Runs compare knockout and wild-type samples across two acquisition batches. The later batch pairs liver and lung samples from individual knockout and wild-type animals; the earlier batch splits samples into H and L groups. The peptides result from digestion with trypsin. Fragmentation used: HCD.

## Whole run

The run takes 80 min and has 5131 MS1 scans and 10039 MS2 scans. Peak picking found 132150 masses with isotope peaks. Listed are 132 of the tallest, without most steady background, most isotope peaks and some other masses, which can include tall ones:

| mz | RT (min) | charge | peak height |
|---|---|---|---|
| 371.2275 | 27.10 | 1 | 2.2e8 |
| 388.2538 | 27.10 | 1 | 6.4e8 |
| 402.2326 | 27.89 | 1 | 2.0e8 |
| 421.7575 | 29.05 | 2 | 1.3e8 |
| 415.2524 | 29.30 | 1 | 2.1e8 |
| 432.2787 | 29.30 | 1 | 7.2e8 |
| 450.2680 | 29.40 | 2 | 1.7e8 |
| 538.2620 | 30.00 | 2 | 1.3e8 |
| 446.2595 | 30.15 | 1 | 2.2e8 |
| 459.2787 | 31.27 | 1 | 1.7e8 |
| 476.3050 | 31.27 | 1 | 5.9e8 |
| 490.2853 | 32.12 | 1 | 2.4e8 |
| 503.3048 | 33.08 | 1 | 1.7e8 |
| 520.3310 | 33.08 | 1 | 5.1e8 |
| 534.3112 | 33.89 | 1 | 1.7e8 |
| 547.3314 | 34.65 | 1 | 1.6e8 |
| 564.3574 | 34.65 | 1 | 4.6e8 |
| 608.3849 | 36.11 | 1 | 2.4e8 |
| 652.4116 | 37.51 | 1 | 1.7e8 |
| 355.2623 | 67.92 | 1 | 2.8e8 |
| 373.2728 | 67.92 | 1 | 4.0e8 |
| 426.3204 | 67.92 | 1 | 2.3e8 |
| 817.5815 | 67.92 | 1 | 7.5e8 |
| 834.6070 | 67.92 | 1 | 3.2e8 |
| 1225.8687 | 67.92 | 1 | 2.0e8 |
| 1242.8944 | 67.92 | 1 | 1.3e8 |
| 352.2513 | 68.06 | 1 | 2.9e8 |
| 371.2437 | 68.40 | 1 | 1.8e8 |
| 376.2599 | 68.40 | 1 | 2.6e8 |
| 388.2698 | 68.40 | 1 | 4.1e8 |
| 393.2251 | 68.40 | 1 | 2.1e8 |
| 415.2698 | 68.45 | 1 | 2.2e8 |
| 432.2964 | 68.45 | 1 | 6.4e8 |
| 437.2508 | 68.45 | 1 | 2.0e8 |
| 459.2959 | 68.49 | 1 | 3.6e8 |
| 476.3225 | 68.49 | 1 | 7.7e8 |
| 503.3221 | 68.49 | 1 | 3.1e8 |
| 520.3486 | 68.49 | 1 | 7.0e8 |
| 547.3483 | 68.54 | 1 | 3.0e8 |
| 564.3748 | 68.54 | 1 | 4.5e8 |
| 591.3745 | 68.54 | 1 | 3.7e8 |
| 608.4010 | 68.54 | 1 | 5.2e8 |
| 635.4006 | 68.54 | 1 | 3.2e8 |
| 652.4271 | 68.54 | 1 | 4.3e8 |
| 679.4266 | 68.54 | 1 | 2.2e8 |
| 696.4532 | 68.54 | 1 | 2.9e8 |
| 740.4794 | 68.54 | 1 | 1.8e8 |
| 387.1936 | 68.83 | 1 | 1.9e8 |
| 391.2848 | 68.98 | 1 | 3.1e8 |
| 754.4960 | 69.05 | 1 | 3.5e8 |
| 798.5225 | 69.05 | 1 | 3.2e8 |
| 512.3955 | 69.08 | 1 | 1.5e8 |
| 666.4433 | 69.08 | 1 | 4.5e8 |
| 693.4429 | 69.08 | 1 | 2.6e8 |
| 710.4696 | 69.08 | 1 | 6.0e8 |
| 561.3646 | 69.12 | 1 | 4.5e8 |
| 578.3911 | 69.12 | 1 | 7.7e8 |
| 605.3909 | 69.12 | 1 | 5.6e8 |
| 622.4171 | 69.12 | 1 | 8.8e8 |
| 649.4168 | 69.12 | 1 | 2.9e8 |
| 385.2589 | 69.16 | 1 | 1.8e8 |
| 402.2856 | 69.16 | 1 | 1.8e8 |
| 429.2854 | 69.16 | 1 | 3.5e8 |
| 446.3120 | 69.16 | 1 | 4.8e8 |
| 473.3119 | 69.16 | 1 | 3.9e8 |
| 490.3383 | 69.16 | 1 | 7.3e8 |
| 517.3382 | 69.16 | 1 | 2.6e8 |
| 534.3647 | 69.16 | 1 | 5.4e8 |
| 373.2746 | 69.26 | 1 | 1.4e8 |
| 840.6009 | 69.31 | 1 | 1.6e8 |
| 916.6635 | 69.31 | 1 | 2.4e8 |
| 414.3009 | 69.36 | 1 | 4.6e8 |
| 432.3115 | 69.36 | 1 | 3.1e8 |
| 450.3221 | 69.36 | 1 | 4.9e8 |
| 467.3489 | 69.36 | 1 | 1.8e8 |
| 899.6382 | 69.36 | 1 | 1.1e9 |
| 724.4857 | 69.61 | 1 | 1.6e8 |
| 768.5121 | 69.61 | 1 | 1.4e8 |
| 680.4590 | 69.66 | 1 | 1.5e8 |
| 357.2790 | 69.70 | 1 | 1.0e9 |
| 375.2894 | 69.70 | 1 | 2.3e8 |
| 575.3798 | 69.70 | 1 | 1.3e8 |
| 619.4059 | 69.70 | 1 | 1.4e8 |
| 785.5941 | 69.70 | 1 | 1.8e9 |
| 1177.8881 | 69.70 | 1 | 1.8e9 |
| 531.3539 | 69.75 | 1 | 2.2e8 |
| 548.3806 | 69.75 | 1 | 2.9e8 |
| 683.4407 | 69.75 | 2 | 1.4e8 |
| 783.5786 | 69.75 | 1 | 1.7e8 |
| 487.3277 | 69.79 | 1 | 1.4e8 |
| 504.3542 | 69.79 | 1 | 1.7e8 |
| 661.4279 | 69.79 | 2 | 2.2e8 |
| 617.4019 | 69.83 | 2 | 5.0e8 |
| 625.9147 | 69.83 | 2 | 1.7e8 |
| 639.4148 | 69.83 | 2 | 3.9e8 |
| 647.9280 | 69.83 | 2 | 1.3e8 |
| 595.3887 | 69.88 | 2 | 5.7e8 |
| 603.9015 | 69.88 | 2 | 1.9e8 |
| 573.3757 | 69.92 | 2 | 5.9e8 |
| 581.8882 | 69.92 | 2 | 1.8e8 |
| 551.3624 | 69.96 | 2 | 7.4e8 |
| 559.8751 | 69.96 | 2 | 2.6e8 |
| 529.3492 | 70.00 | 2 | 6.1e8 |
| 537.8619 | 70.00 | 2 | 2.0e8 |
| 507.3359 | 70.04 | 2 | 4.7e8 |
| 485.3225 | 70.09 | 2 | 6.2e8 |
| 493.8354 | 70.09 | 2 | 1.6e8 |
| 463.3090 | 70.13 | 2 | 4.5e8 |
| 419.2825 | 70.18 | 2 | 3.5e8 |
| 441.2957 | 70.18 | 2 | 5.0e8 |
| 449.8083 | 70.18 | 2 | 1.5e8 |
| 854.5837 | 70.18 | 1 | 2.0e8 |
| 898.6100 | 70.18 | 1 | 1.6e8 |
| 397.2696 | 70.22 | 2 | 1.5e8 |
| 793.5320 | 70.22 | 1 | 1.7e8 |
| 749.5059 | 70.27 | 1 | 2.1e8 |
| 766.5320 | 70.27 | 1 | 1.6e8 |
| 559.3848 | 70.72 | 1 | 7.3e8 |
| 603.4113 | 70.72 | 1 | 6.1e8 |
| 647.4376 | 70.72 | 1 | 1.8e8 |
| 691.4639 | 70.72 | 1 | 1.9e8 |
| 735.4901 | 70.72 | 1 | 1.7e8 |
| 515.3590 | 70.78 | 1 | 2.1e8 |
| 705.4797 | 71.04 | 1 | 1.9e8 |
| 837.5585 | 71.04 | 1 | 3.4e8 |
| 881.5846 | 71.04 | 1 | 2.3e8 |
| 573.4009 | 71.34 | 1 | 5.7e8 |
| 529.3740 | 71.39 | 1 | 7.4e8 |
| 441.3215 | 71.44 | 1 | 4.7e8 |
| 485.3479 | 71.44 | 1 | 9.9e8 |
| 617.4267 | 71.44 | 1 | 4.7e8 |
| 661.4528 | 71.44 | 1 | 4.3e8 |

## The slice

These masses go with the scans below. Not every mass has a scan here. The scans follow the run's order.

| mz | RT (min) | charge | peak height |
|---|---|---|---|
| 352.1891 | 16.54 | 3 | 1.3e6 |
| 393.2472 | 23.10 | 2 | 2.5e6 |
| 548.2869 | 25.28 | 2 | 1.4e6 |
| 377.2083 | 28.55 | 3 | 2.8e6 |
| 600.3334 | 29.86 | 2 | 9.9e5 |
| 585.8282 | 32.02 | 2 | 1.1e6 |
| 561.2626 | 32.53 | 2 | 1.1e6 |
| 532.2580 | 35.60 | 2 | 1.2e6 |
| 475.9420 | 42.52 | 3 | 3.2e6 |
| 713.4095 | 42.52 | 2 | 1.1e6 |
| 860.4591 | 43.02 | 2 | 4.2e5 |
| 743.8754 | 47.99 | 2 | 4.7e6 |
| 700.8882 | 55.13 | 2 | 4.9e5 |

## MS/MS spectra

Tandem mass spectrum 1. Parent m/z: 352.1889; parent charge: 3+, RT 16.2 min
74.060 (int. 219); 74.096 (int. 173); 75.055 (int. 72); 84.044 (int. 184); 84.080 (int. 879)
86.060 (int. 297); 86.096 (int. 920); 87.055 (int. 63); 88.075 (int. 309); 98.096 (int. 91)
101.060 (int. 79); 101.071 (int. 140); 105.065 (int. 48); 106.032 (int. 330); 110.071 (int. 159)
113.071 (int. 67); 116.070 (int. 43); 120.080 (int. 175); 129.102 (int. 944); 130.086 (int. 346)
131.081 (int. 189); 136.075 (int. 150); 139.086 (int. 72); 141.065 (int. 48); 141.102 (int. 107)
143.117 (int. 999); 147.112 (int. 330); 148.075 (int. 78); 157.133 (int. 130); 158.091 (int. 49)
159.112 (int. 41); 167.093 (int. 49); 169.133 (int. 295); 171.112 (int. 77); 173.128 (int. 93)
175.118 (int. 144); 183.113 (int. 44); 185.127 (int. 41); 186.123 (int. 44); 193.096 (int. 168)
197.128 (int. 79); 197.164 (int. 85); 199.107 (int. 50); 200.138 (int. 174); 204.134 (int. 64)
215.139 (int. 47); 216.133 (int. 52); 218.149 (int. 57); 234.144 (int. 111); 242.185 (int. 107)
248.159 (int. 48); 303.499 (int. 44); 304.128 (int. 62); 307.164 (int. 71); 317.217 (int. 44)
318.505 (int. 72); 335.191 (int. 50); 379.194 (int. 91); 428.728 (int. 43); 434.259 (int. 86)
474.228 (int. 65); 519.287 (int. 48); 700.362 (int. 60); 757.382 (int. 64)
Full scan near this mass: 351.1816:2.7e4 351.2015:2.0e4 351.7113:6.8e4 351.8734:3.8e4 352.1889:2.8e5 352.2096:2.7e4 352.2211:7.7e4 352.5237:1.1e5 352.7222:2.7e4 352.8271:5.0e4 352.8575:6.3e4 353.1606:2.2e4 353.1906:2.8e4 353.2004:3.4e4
Proposed peptide: TPVSEH(+57.02)VTK [0.35]
Matched peaks: [(74.060, "y1++"), (84.044, "immonium E-H2O"), (84.080, "immonium K-NH3"), (110.071, "immonium H"), (116.070, "y2-NH3++"), (129.102, "y1-H2O"), (130.086, "y1-NH3"), (147.112, "y1"), (171.112, "a2"), (199.107, "b2"), (248.159, "y2"), (318.505, "y8+++"), (379.194, "y6++"), (428.728, "y7++"), (757.382, "y6")]

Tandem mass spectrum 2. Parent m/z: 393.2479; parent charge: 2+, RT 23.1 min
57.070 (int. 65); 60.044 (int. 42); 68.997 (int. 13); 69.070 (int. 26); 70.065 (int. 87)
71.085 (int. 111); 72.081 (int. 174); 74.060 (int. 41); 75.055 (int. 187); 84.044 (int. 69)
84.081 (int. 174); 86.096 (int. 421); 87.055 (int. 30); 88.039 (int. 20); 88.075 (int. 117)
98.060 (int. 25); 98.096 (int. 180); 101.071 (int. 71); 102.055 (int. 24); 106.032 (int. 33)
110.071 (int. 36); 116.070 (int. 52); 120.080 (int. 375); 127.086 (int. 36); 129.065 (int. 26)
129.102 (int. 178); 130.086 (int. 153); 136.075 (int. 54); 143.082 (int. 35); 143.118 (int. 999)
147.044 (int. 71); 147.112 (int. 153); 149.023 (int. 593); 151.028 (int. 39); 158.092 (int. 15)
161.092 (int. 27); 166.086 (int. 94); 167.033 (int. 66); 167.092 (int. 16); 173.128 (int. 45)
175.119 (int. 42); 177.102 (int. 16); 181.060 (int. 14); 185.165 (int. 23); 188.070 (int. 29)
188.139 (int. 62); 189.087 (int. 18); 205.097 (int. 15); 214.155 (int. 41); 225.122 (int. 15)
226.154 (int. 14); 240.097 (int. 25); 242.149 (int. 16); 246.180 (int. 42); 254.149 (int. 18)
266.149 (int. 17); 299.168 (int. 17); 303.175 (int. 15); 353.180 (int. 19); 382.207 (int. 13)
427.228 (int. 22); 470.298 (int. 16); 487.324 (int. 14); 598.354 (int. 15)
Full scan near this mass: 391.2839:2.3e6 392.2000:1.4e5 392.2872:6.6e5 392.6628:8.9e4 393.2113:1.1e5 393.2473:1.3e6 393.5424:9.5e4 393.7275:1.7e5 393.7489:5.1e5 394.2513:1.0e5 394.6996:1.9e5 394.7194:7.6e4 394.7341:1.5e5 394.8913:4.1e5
Proposed peptide: QVAQLVK [0.15]; GIQQVLK [0.10]; (+57.02)-LAGQVLK [0.05]
The evidence is split between these peptides.
Matched peaks for the first candidate: [(72.081, "immonium V"), (84.044, "immonium Q-NH3"), (84.081, "immonium K-NH3"), (86.096, "immonium L/I"), (101.071, "a1"), (129.102, "y1-H2O"), (130.086, "y1-NH3"), (147.112, "y1"), (246.180, "y2"), (299.168, "b3"), (427.228, "b4"), (470.298, "y4-NH3"), (487.324, "y4")]

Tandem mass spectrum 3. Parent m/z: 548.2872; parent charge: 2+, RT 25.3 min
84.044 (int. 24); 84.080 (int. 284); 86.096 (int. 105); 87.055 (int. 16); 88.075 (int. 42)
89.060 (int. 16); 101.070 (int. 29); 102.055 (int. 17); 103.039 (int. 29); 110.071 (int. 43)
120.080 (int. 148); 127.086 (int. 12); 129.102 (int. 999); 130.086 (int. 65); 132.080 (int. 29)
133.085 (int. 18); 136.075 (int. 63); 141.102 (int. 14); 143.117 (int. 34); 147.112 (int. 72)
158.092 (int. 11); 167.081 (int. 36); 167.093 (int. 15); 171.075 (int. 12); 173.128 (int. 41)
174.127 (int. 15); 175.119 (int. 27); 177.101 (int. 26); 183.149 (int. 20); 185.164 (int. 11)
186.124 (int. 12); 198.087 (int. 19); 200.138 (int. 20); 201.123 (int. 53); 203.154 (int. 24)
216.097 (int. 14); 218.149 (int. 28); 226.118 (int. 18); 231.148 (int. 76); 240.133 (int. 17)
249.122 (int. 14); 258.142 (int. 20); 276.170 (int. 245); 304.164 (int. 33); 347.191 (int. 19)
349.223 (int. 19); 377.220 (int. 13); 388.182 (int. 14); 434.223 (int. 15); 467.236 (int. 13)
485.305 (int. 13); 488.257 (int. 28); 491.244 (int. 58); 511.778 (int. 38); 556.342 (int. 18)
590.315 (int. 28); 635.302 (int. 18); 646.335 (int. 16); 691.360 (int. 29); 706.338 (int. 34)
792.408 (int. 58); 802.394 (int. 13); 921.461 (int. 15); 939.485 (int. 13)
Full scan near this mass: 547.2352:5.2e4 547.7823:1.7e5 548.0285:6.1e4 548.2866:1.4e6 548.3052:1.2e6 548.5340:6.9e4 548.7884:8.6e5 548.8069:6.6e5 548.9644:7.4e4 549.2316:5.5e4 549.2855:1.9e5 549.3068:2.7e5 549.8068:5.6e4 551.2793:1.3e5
Proposed peptide: (+57.02)-VFTTVGSAEK [0.75]
Matched peaks: [(84.044, "immonium E-H2O"), (84.080, "immonium K-NH3"), (102.055, "immonium E"), (120.080, "immonium F"), (129.102, "a1"), (130.086, "y1-NH3"), (147.112, "y1"), (173.128, "int(TV-CO)"), (198.087, "int(GSA-H2O)"), (201.123, "int(TV)"), (216.097, "int(GSA)"), (249.122, "int(FT)"), (258.142, "y2-H2O"), (276.170, "a2"), (304.164, "b2"), (347.191, "y3"), (377.220, "a3"), (434.223, "y4"), (491.244, "y5"), (590.315, "y6"), (691.360, "y7"), (792.408, "y8"), (921.461, "y9-H2O")]

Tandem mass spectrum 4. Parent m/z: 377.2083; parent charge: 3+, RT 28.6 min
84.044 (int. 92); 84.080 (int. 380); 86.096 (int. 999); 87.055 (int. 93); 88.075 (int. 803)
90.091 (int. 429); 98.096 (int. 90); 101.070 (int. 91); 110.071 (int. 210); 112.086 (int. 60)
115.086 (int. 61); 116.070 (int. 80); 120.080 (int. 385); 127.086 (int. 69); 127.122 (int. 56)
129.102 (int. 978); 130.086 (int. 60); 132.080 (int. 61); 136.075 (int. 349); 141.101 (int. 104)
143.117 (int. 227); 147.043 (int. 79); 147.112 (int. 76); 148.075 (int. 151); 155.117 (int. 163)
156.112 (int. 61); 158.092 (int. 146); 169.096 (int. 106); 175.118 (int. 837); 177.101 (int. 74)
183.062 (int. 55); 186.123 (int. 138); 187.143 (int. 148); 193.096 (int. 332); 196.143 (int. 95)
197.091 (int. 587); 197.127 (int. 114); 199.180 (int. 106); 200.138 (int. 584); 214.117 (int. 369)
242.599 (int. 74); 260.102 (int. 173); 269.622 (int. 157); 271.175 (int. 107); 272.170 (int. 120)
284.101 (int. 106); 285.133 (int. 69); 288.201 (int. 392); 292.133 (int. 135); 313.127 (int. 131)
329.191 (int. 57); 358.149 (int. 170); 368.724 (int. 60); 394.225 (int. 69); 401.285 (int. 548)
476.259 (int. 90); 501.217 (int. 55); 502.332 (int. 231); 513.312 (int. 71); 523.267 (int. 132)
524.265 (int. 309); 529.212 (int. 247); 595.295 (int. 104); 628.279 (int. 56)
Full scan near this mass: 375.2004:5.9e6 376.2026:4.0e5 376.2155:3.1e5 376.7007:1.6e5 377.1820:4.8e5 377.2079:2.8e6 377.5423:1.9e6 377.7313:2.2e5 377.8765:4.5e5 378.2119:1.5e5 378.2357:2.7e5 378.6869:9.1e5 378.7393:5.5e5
Proposed peptide: (+57.02)-YHGNVTLLR [0.55]; YH(+57.02)GNVTLLR [0.15]
Same sequence; the site is what is uncertain.
Matched peaks for the first candidate: [(86.096, "immonium L/I"), (87.055, "immonium N"), (110.071, "immonium H"), (112.086, "immonium R-NH3"), (136.075, "immonium Y"), (158.092, "y1-NH3"), (175.118, "y1"), (193.096, "a1"), (271.175, "y2-NH3"), (288.201, "y2"), (358.149, "b2"), (401.285, "y3"), (501.217, "a4"), (502.332, "y4"), (529.212, "b4"), (628.279, "b5")]

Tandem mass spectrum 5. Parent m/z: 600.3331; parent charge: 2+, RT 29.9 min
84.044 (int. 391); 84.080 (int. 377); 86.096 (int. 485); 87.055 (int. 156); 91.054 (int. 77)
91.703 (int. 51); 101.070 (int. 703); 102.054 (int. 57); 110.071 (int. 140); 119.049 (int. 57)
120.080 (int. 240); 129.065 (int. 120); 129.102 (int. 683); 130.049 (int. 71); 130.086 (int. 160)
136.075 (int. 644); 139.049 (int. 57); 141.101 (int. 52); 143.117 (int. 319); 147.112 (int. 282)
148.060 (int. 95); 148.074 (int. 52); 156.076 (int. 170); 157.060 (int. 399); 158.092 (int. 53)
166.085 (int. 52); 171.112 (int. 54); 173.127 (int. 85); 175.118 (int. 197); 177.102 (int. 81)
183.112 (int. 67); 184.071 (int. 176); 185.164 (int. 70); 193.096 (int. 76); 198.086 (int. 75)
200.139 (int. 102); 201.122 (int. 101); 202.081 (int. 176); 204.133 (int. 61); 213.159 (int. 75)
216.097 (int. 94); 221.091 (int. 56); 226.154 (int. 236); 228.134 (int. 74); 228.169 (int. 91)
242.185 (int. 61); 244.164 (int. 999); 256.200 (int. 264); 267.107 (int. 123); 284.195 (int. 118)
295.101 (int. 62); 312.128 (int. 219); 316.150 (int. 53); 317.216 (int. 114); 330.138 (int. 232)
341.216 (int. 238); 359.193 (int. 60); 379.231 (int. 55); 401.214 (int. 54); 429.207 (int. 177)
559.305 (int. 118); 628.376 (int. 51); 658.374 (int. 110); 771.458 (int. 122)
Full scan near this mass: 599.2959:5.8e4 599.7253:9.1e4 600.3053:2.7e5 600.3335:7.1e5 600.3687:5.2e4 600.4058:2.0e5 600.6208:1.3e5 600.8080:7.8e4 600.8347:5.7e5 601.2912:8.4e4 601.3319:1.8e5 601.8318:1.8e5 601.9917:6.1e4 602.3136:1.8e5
Proposed peptide: (+57.02)-GSQVLVTVDPK [0.70]
Matched peaks: [(84.044, "immonium Q-NH3"), (84.080, "immonium K-NH3"), (86.096, "immonium L/I"), (87.055, "a1"), (101.070, "immonium Q"), (129.102, "y1-H2O"), (130.086, "y1-NH3"), (147.112, "y1"), (184.071, "b2-H2O"), (202.081, "b2"), (226.154, "y2-H2O"), (244.164, "y2"), (312.128, "b3-H2O"), (316.150, "int(TVD)"), (330.138, "b3"), (341.216, "int(QVL)"), (359.193, "y3"), (401.214, "a4"), (429.207, "b4"), (559.305, "y5"), (658.374, "y6"), (771.458, "y7")]

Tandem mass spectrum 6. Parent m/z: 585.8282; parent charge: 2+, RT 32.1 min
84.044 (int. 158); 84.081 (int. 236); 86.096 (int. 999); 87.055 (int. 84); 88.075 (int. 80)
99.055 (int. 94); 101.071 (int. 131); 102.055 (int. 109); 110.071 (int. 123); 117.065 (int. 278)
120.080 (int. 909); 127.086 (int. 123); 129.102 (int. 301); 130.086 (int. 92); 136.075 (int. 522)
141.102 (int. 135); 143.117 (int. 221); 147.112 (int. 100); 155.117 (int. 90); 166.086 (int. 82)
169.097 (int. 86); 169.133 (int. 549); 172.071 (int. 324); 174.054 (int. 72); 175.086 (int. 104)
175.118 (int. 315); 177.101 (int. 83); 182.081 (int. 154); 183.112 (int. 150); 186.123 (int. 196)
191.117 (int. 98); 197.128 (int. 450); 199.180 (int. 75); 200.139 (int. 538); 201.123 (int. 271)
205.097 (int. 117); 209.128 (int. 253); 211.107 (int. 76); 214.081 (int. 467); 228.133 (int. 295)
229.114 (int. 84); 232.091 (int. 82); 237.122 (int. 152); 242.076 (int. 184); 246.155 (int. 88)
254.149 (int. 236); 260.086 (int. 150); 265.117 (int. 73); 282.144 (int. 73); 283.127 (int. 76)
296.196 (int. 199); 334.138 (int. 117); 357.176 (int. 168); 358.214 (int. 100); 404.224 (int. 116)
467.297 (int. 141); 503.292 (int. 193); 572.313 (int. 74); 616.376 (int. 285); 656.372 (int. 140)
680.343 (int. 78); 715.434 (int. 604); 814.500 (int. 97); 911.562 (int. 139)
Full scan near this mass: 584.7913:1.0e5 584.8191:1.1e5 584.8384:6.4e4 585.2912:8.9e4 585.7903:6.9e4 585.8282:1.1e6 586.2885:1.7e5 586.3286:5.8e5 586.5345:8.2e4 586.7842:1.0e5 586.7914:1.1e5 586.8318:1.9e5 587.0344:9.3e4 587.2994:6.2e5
Proposed peptide: GSDPVVIVSAAR [0.98]
Matched peaks: [(86.096, "immonium L/I"), (117.065, "a2"), (175.118, "y1"), (232.091, "a3"), (242.076, "b3-H2O"), (246.155, "y2"), (260.086, "b3"), (296.196, "int(PVV)"), (404.224, "y4"), (503.292, "y5"), (616.376, "y6"), (911.562, "y9")]

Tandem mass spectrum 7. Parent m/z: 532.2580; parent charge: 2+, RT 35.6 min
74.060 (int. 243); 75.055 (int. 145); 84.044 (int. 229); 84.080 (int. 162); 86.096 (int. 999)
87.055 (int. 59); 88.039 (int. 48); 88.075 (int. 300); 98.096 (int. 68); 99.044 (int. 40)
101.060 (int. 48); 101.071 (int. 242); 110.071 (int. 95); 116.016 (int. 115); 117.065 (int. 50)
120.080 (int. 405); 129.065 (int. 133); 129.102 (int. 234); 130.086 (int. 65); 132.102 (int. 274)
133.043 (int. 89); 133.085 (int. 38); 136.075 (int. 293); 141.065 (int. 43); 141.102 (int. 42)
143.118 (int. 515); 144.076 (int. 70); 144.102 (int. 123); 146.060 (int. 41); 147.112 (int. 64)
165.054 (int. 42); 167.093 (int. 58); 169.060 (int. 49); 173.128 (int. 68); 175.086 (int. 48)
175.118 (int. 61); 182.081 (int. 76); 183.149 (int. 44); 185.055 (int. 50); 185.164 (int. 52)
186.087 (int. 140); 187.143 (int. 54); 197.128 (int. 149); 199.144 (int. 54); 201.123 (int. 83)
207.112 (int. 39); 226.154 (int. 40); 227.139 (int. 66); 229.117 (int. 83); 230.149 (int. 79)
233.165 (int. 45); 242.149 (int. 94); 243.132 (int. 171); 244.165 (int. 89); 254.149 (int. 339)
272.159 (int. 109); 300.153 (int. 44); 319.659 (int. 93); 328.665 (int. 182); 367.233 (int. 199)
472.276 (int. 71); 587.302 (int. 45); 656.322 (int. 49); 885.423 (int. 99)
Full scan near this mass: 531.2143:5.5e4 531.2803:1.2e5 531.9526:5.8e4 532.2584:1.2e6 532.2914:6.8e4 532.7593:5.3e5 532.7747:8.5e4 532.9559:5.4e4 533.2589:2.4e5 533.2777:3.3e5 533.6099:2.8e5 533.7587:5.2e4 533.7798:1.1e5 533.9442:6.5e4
Proposed peptide: (+57.02)-ITISDC(+57.02)GQL [0.70]
Matched peaks: [(74.060, "immonium T"), (84.044, "immonium Q-NH3"), (86.096, "immonium L/I"), (88.039, "immonium D"), (101.071, "immonium Q"), (132.102, "y1"), (133.043, "immonium C(cam)"), (143.118, "a1"), (242.149, "y2-H2O"), (243.132, "y2-NH3"), (244.165, "a2"), (254.149, "b2-H2O"), (272.159, "b2"), (300.153, "y3-NH3"), (367.233, "b3-H2O"), (472.276, "b4"), (587.302, "b5")]

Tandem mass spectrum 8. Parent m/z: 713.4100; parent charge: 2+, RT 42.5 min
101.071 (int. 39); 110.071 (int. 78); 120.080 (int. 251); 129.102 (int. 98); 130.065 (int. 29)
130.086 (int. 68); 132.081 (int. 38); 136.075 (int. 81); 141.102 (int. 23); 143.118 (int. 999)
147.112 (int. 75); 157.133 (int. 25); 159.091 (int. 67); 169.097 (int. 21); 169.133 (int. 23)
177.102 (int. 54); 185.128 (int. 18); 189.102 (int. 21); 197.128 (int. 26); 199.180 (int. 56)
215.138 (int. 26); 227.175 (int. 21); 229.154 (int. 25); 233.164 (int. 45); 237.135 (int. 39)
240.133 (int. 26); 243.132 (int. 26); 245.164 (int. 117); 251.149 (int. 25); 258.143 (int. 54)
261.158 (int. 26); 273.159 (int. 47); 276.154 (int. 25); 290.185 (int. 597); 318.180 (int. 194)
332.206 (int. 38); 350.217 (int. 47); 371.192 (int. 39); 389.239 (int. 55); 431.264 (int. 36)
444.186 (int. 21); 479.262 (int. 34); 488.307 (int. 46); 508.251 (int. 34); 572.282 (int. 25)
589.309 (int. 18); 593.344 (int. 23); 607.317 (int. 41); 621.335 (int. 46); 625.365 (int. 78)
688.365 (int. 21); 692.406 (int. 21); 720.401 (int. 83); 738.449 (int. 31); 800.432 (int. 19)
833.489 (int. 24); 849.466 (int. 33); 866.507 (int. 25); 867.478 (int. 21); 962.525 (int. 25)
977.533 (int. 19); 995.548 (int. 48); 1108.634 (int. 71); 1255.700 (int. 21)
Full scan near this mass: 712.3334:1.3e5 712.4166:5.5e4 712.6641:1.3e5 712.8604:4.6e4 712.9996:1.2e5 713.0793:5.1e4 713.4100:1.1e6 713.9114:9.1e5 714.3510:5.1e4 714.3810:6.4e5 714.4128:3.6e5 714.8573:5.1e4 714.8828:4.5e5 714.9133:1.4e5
Proposed peptide: (+57.02)-LFLEQIHVLEK [0.90]
Matched peaks: [(101.071, "immonium Q"), (110.071, "immonium H"), (120.080, "immonium F"), (129.102, "y1-H2O"), (130.086, "y1-NH3"), (143.118, "a1"), (147.112, "y1"), (215.138, "int(LE-CO)"), (233.164, "int(FL-CO)"), (237.135, "int(HV)"), (243.132, "int(LE)"), (251.149, "int(IH)"), (258.143, "y2-H2O"), (261.158, "int(FL)"), (276.154, "y2"), (290.185, "a2"), (318.180, "b2"), (350.217, "int(IHV)"), (371.192, "int(LEQ)"), (389.239, "y3"), (431.264, "b3"), (479.262, "int(HVLE)"), (488.307, "y4"), (508.251, "int(EQIH)"), (625.365, "y5"), (688.365, "b5"), (738.449, "y6"), (866.507, "y7"), (977.533, "y8-H2O"), (995.548, "y8"), (1108.634, "y9"), (1255.700, "y10")]

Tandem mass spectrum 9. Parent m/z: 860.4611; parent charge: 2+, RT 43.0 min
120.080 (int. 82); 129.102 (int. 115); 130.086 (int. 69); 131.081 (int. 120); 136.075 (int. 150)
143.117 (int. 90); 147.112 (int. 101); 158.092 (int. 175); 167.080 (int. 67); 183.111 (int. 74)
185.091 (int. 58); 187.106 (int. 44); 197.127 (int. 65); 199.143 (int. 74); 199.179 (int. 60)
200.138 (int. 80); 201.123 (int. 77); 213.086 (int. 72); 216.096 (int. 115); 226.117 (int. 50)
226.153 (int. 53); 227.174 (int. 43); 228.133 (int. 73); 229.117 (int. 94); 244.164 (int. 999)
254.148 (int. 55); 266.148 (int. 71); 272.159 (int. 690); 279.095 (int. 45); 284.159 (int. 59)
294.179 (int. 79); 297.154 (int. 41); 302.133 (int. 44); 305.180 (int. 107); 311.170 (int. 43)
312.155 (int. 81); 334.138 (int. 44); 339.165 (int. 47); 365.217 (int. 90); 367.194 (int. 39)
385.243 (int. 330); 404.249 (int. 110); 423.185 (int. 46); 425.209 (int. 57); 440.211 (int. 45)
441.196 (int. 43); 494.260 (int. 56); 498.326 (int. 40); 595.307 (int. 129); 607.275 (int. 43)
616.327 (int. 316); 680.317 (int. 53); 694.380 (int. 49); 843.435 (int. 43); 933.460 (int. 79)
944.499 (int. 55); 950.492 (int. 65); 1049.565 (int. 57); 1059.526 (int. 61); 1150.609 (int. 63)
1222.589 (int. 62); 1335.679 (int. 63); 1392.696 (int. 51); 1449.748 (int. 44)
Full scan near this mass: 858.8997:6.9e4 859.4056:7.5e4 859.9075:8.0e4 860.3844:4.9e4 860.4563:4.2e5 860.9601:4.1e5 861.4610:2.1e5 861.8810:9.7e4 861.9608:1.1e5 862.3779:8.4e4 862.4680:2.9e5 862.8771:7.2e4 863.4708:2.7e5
Proposed peptide: (+57.02)-TIILYDTNLPDVSAK [0.70]
Matched peaks: [(129.102, "y1-H2O"), (130.086, "y1-NH3"), (131.081, "a1"), (136.075, "immonium Y"), (147.112, "y1"), (185.091, "int(PD-CO)"), (187.106, "int(VS)"), (199.179, "int(II-CO)"), (200.138, "y2-H2O"), (201.123, "y2-NH3"), (213.086, "int(PD)"), (216.096, "int(TN)"), (227.174, "int(II)"), (228.133, "int(NL)"), (244.164, "a2"), (254.148, "b2-H2O"), (272.159, "b2"), (279.095, "int(YD)"), (302.133, "int(DVS)"), (305.180, "y3"), (312.155, "int(PDV)"), (385.243, "b3"), (404.249, "y4"), (440.211, "int(NLPD)"), (498.326, "b4"), (616.327, "y6"), (944.499, "y9"), (1059.526, "y10"), (1222.589, "y11"), (1335.679, "y12")]

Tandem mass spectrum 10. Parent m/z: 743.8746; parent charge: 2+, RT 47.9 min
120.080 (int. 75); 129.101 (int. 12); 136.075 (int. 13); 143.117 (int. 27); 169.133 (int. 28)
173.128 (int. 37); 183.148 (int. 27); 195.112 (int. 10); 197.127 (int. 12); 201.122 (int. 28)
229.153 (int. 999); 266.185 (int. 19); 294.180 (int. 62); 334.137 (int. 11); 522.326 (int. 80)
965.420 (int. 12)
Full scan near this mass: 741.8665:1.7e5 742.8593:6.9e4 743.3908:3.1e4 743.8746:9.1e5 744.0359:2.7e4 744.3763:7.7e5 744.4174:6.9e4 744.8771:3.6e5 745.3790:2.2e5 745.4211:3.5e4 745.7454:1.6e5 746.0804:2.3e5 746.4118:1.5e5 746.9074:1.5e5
Proposed peptide: SLFSSAENEPPVPL [0.60]
Matched peaks: [(120.080, "immonium F"), (169.133, "int(PV-CO)"), (173.128, "a2"), (195.112, "int(PP)"), (197.127, "int(PV)"), (201.122, "b2"), (229.153, "y2"), (294.180, "int(PPV)"), (522.326, "y5"), (965.420, "b9")]

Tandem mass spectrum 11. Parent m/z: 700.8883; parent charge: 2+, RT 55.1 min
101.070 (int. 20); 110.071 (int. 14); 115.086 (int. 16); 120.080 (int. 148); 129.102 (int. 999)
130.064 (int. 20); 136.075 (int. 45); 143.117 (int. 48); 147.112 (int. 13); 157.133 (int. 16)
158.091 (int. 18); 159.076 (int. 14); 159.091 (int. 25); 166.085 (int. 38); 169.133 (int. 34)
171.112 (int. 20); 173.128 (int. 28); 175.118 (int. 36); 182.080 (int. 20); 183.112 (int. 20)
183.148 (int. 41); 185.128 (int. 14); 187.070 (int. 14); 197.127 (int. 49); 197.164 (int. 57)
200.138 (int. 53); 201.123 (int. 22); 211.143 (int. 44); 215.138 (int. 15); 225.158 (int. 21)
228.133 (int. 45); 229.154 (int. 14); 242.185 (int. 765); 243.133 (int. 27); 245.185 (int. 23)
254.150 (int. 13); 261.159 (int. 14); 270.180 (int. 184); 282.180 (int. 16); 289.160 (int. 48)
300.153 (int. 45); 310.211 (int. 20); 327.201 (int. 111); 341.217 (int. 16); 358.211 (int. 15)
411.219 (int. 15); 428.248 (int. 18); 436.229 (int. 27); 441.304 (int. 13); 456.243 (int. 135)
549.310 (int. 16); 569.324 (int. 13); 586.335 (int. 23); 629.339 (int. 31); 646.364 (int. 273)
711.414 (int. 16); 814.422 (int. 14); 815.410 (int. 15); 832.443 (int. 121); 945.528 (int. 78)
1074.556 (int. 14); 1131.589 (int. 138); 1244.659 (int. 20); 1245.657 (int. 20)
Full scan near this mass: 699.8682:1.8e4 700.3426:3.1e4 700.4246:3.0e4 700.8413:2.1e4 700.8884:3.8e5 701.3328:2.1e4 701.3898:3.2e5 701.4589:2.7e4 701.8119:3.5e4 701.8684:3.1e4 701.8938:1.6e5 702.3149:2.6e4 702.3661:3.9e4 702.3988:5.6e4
Proposed peptide: (+57.02)-VLGELWPLFGGR [0.75]
Matched peaks: [(120.080, "immonium F"), (129.102, "a1"), (143.117, "int(LG-CO)"), (158.091, "y1-NH3"), (159.076, "int(GE-CO)"), (159.091, "immonium W"), (171.112, "int(LG)"), (175.118, "y1"), (183.148, "int(PL-CO)"), (187.070, "int(GE)"), (211.143, "int(PL)"), (215.138, "int(EL-CO)"), (242.185, "a2"), (243.133, "int(EL)"), (261.159, "int(LF)"), (270.180, "b2"), (289.160, "y3"), (300.153, "int(LGE)"), (327.201, "b3"), (358.211, "int(PLF)"), (428.248, "a4"), (436.229, "y4"), (456.243, "b4"), (549.310, "y5"), (569.324, "b5"), (629.339, "y6-NH3"), (646.364, "y6"), (815.410, "y7-NH3"), (832.443, "y7"), (945.528, "y8"), (1131.589, "y10")]

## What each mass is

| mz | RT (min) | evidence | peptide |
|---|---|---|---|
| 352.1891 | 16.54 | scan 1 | TPVSEH(+57.02)VTK (only a guess) |
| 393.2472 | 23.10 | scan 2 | QVAQLVK (only a guess) |
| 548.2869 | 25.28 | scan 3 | (+57.02)-VFTTVGSAEK (uncertain) |
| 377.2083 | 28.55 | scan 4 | (+57.02)-YHGNVTLLR (uncertain) |
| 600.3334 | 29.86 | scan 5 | (+57.02)-GSQVLVTVDPK (uncertain) |
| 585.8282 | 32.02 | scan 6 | GSDPVVIVSAAR |
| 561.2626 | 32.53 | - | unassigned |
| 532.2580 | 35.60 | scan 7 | (+57.02)-ITISDC(+57.02)GQL (uncertain) |
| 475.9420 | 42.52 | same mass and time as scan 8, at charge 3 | (+57.02)-LFLEQIHVLEK |
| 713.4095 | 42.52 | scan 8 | (+57.02)-LFLEQIHVLEK |
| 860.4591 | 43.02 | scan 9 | (+57.02)-TIILYDTNLPDVSAK (uncertain) |
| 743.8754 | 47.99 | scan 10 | SLFSSAENEPPVPL (uncertain) |
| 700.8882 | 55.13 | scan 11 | (+57.02)-VLGELWPLFGGR (uncertain) |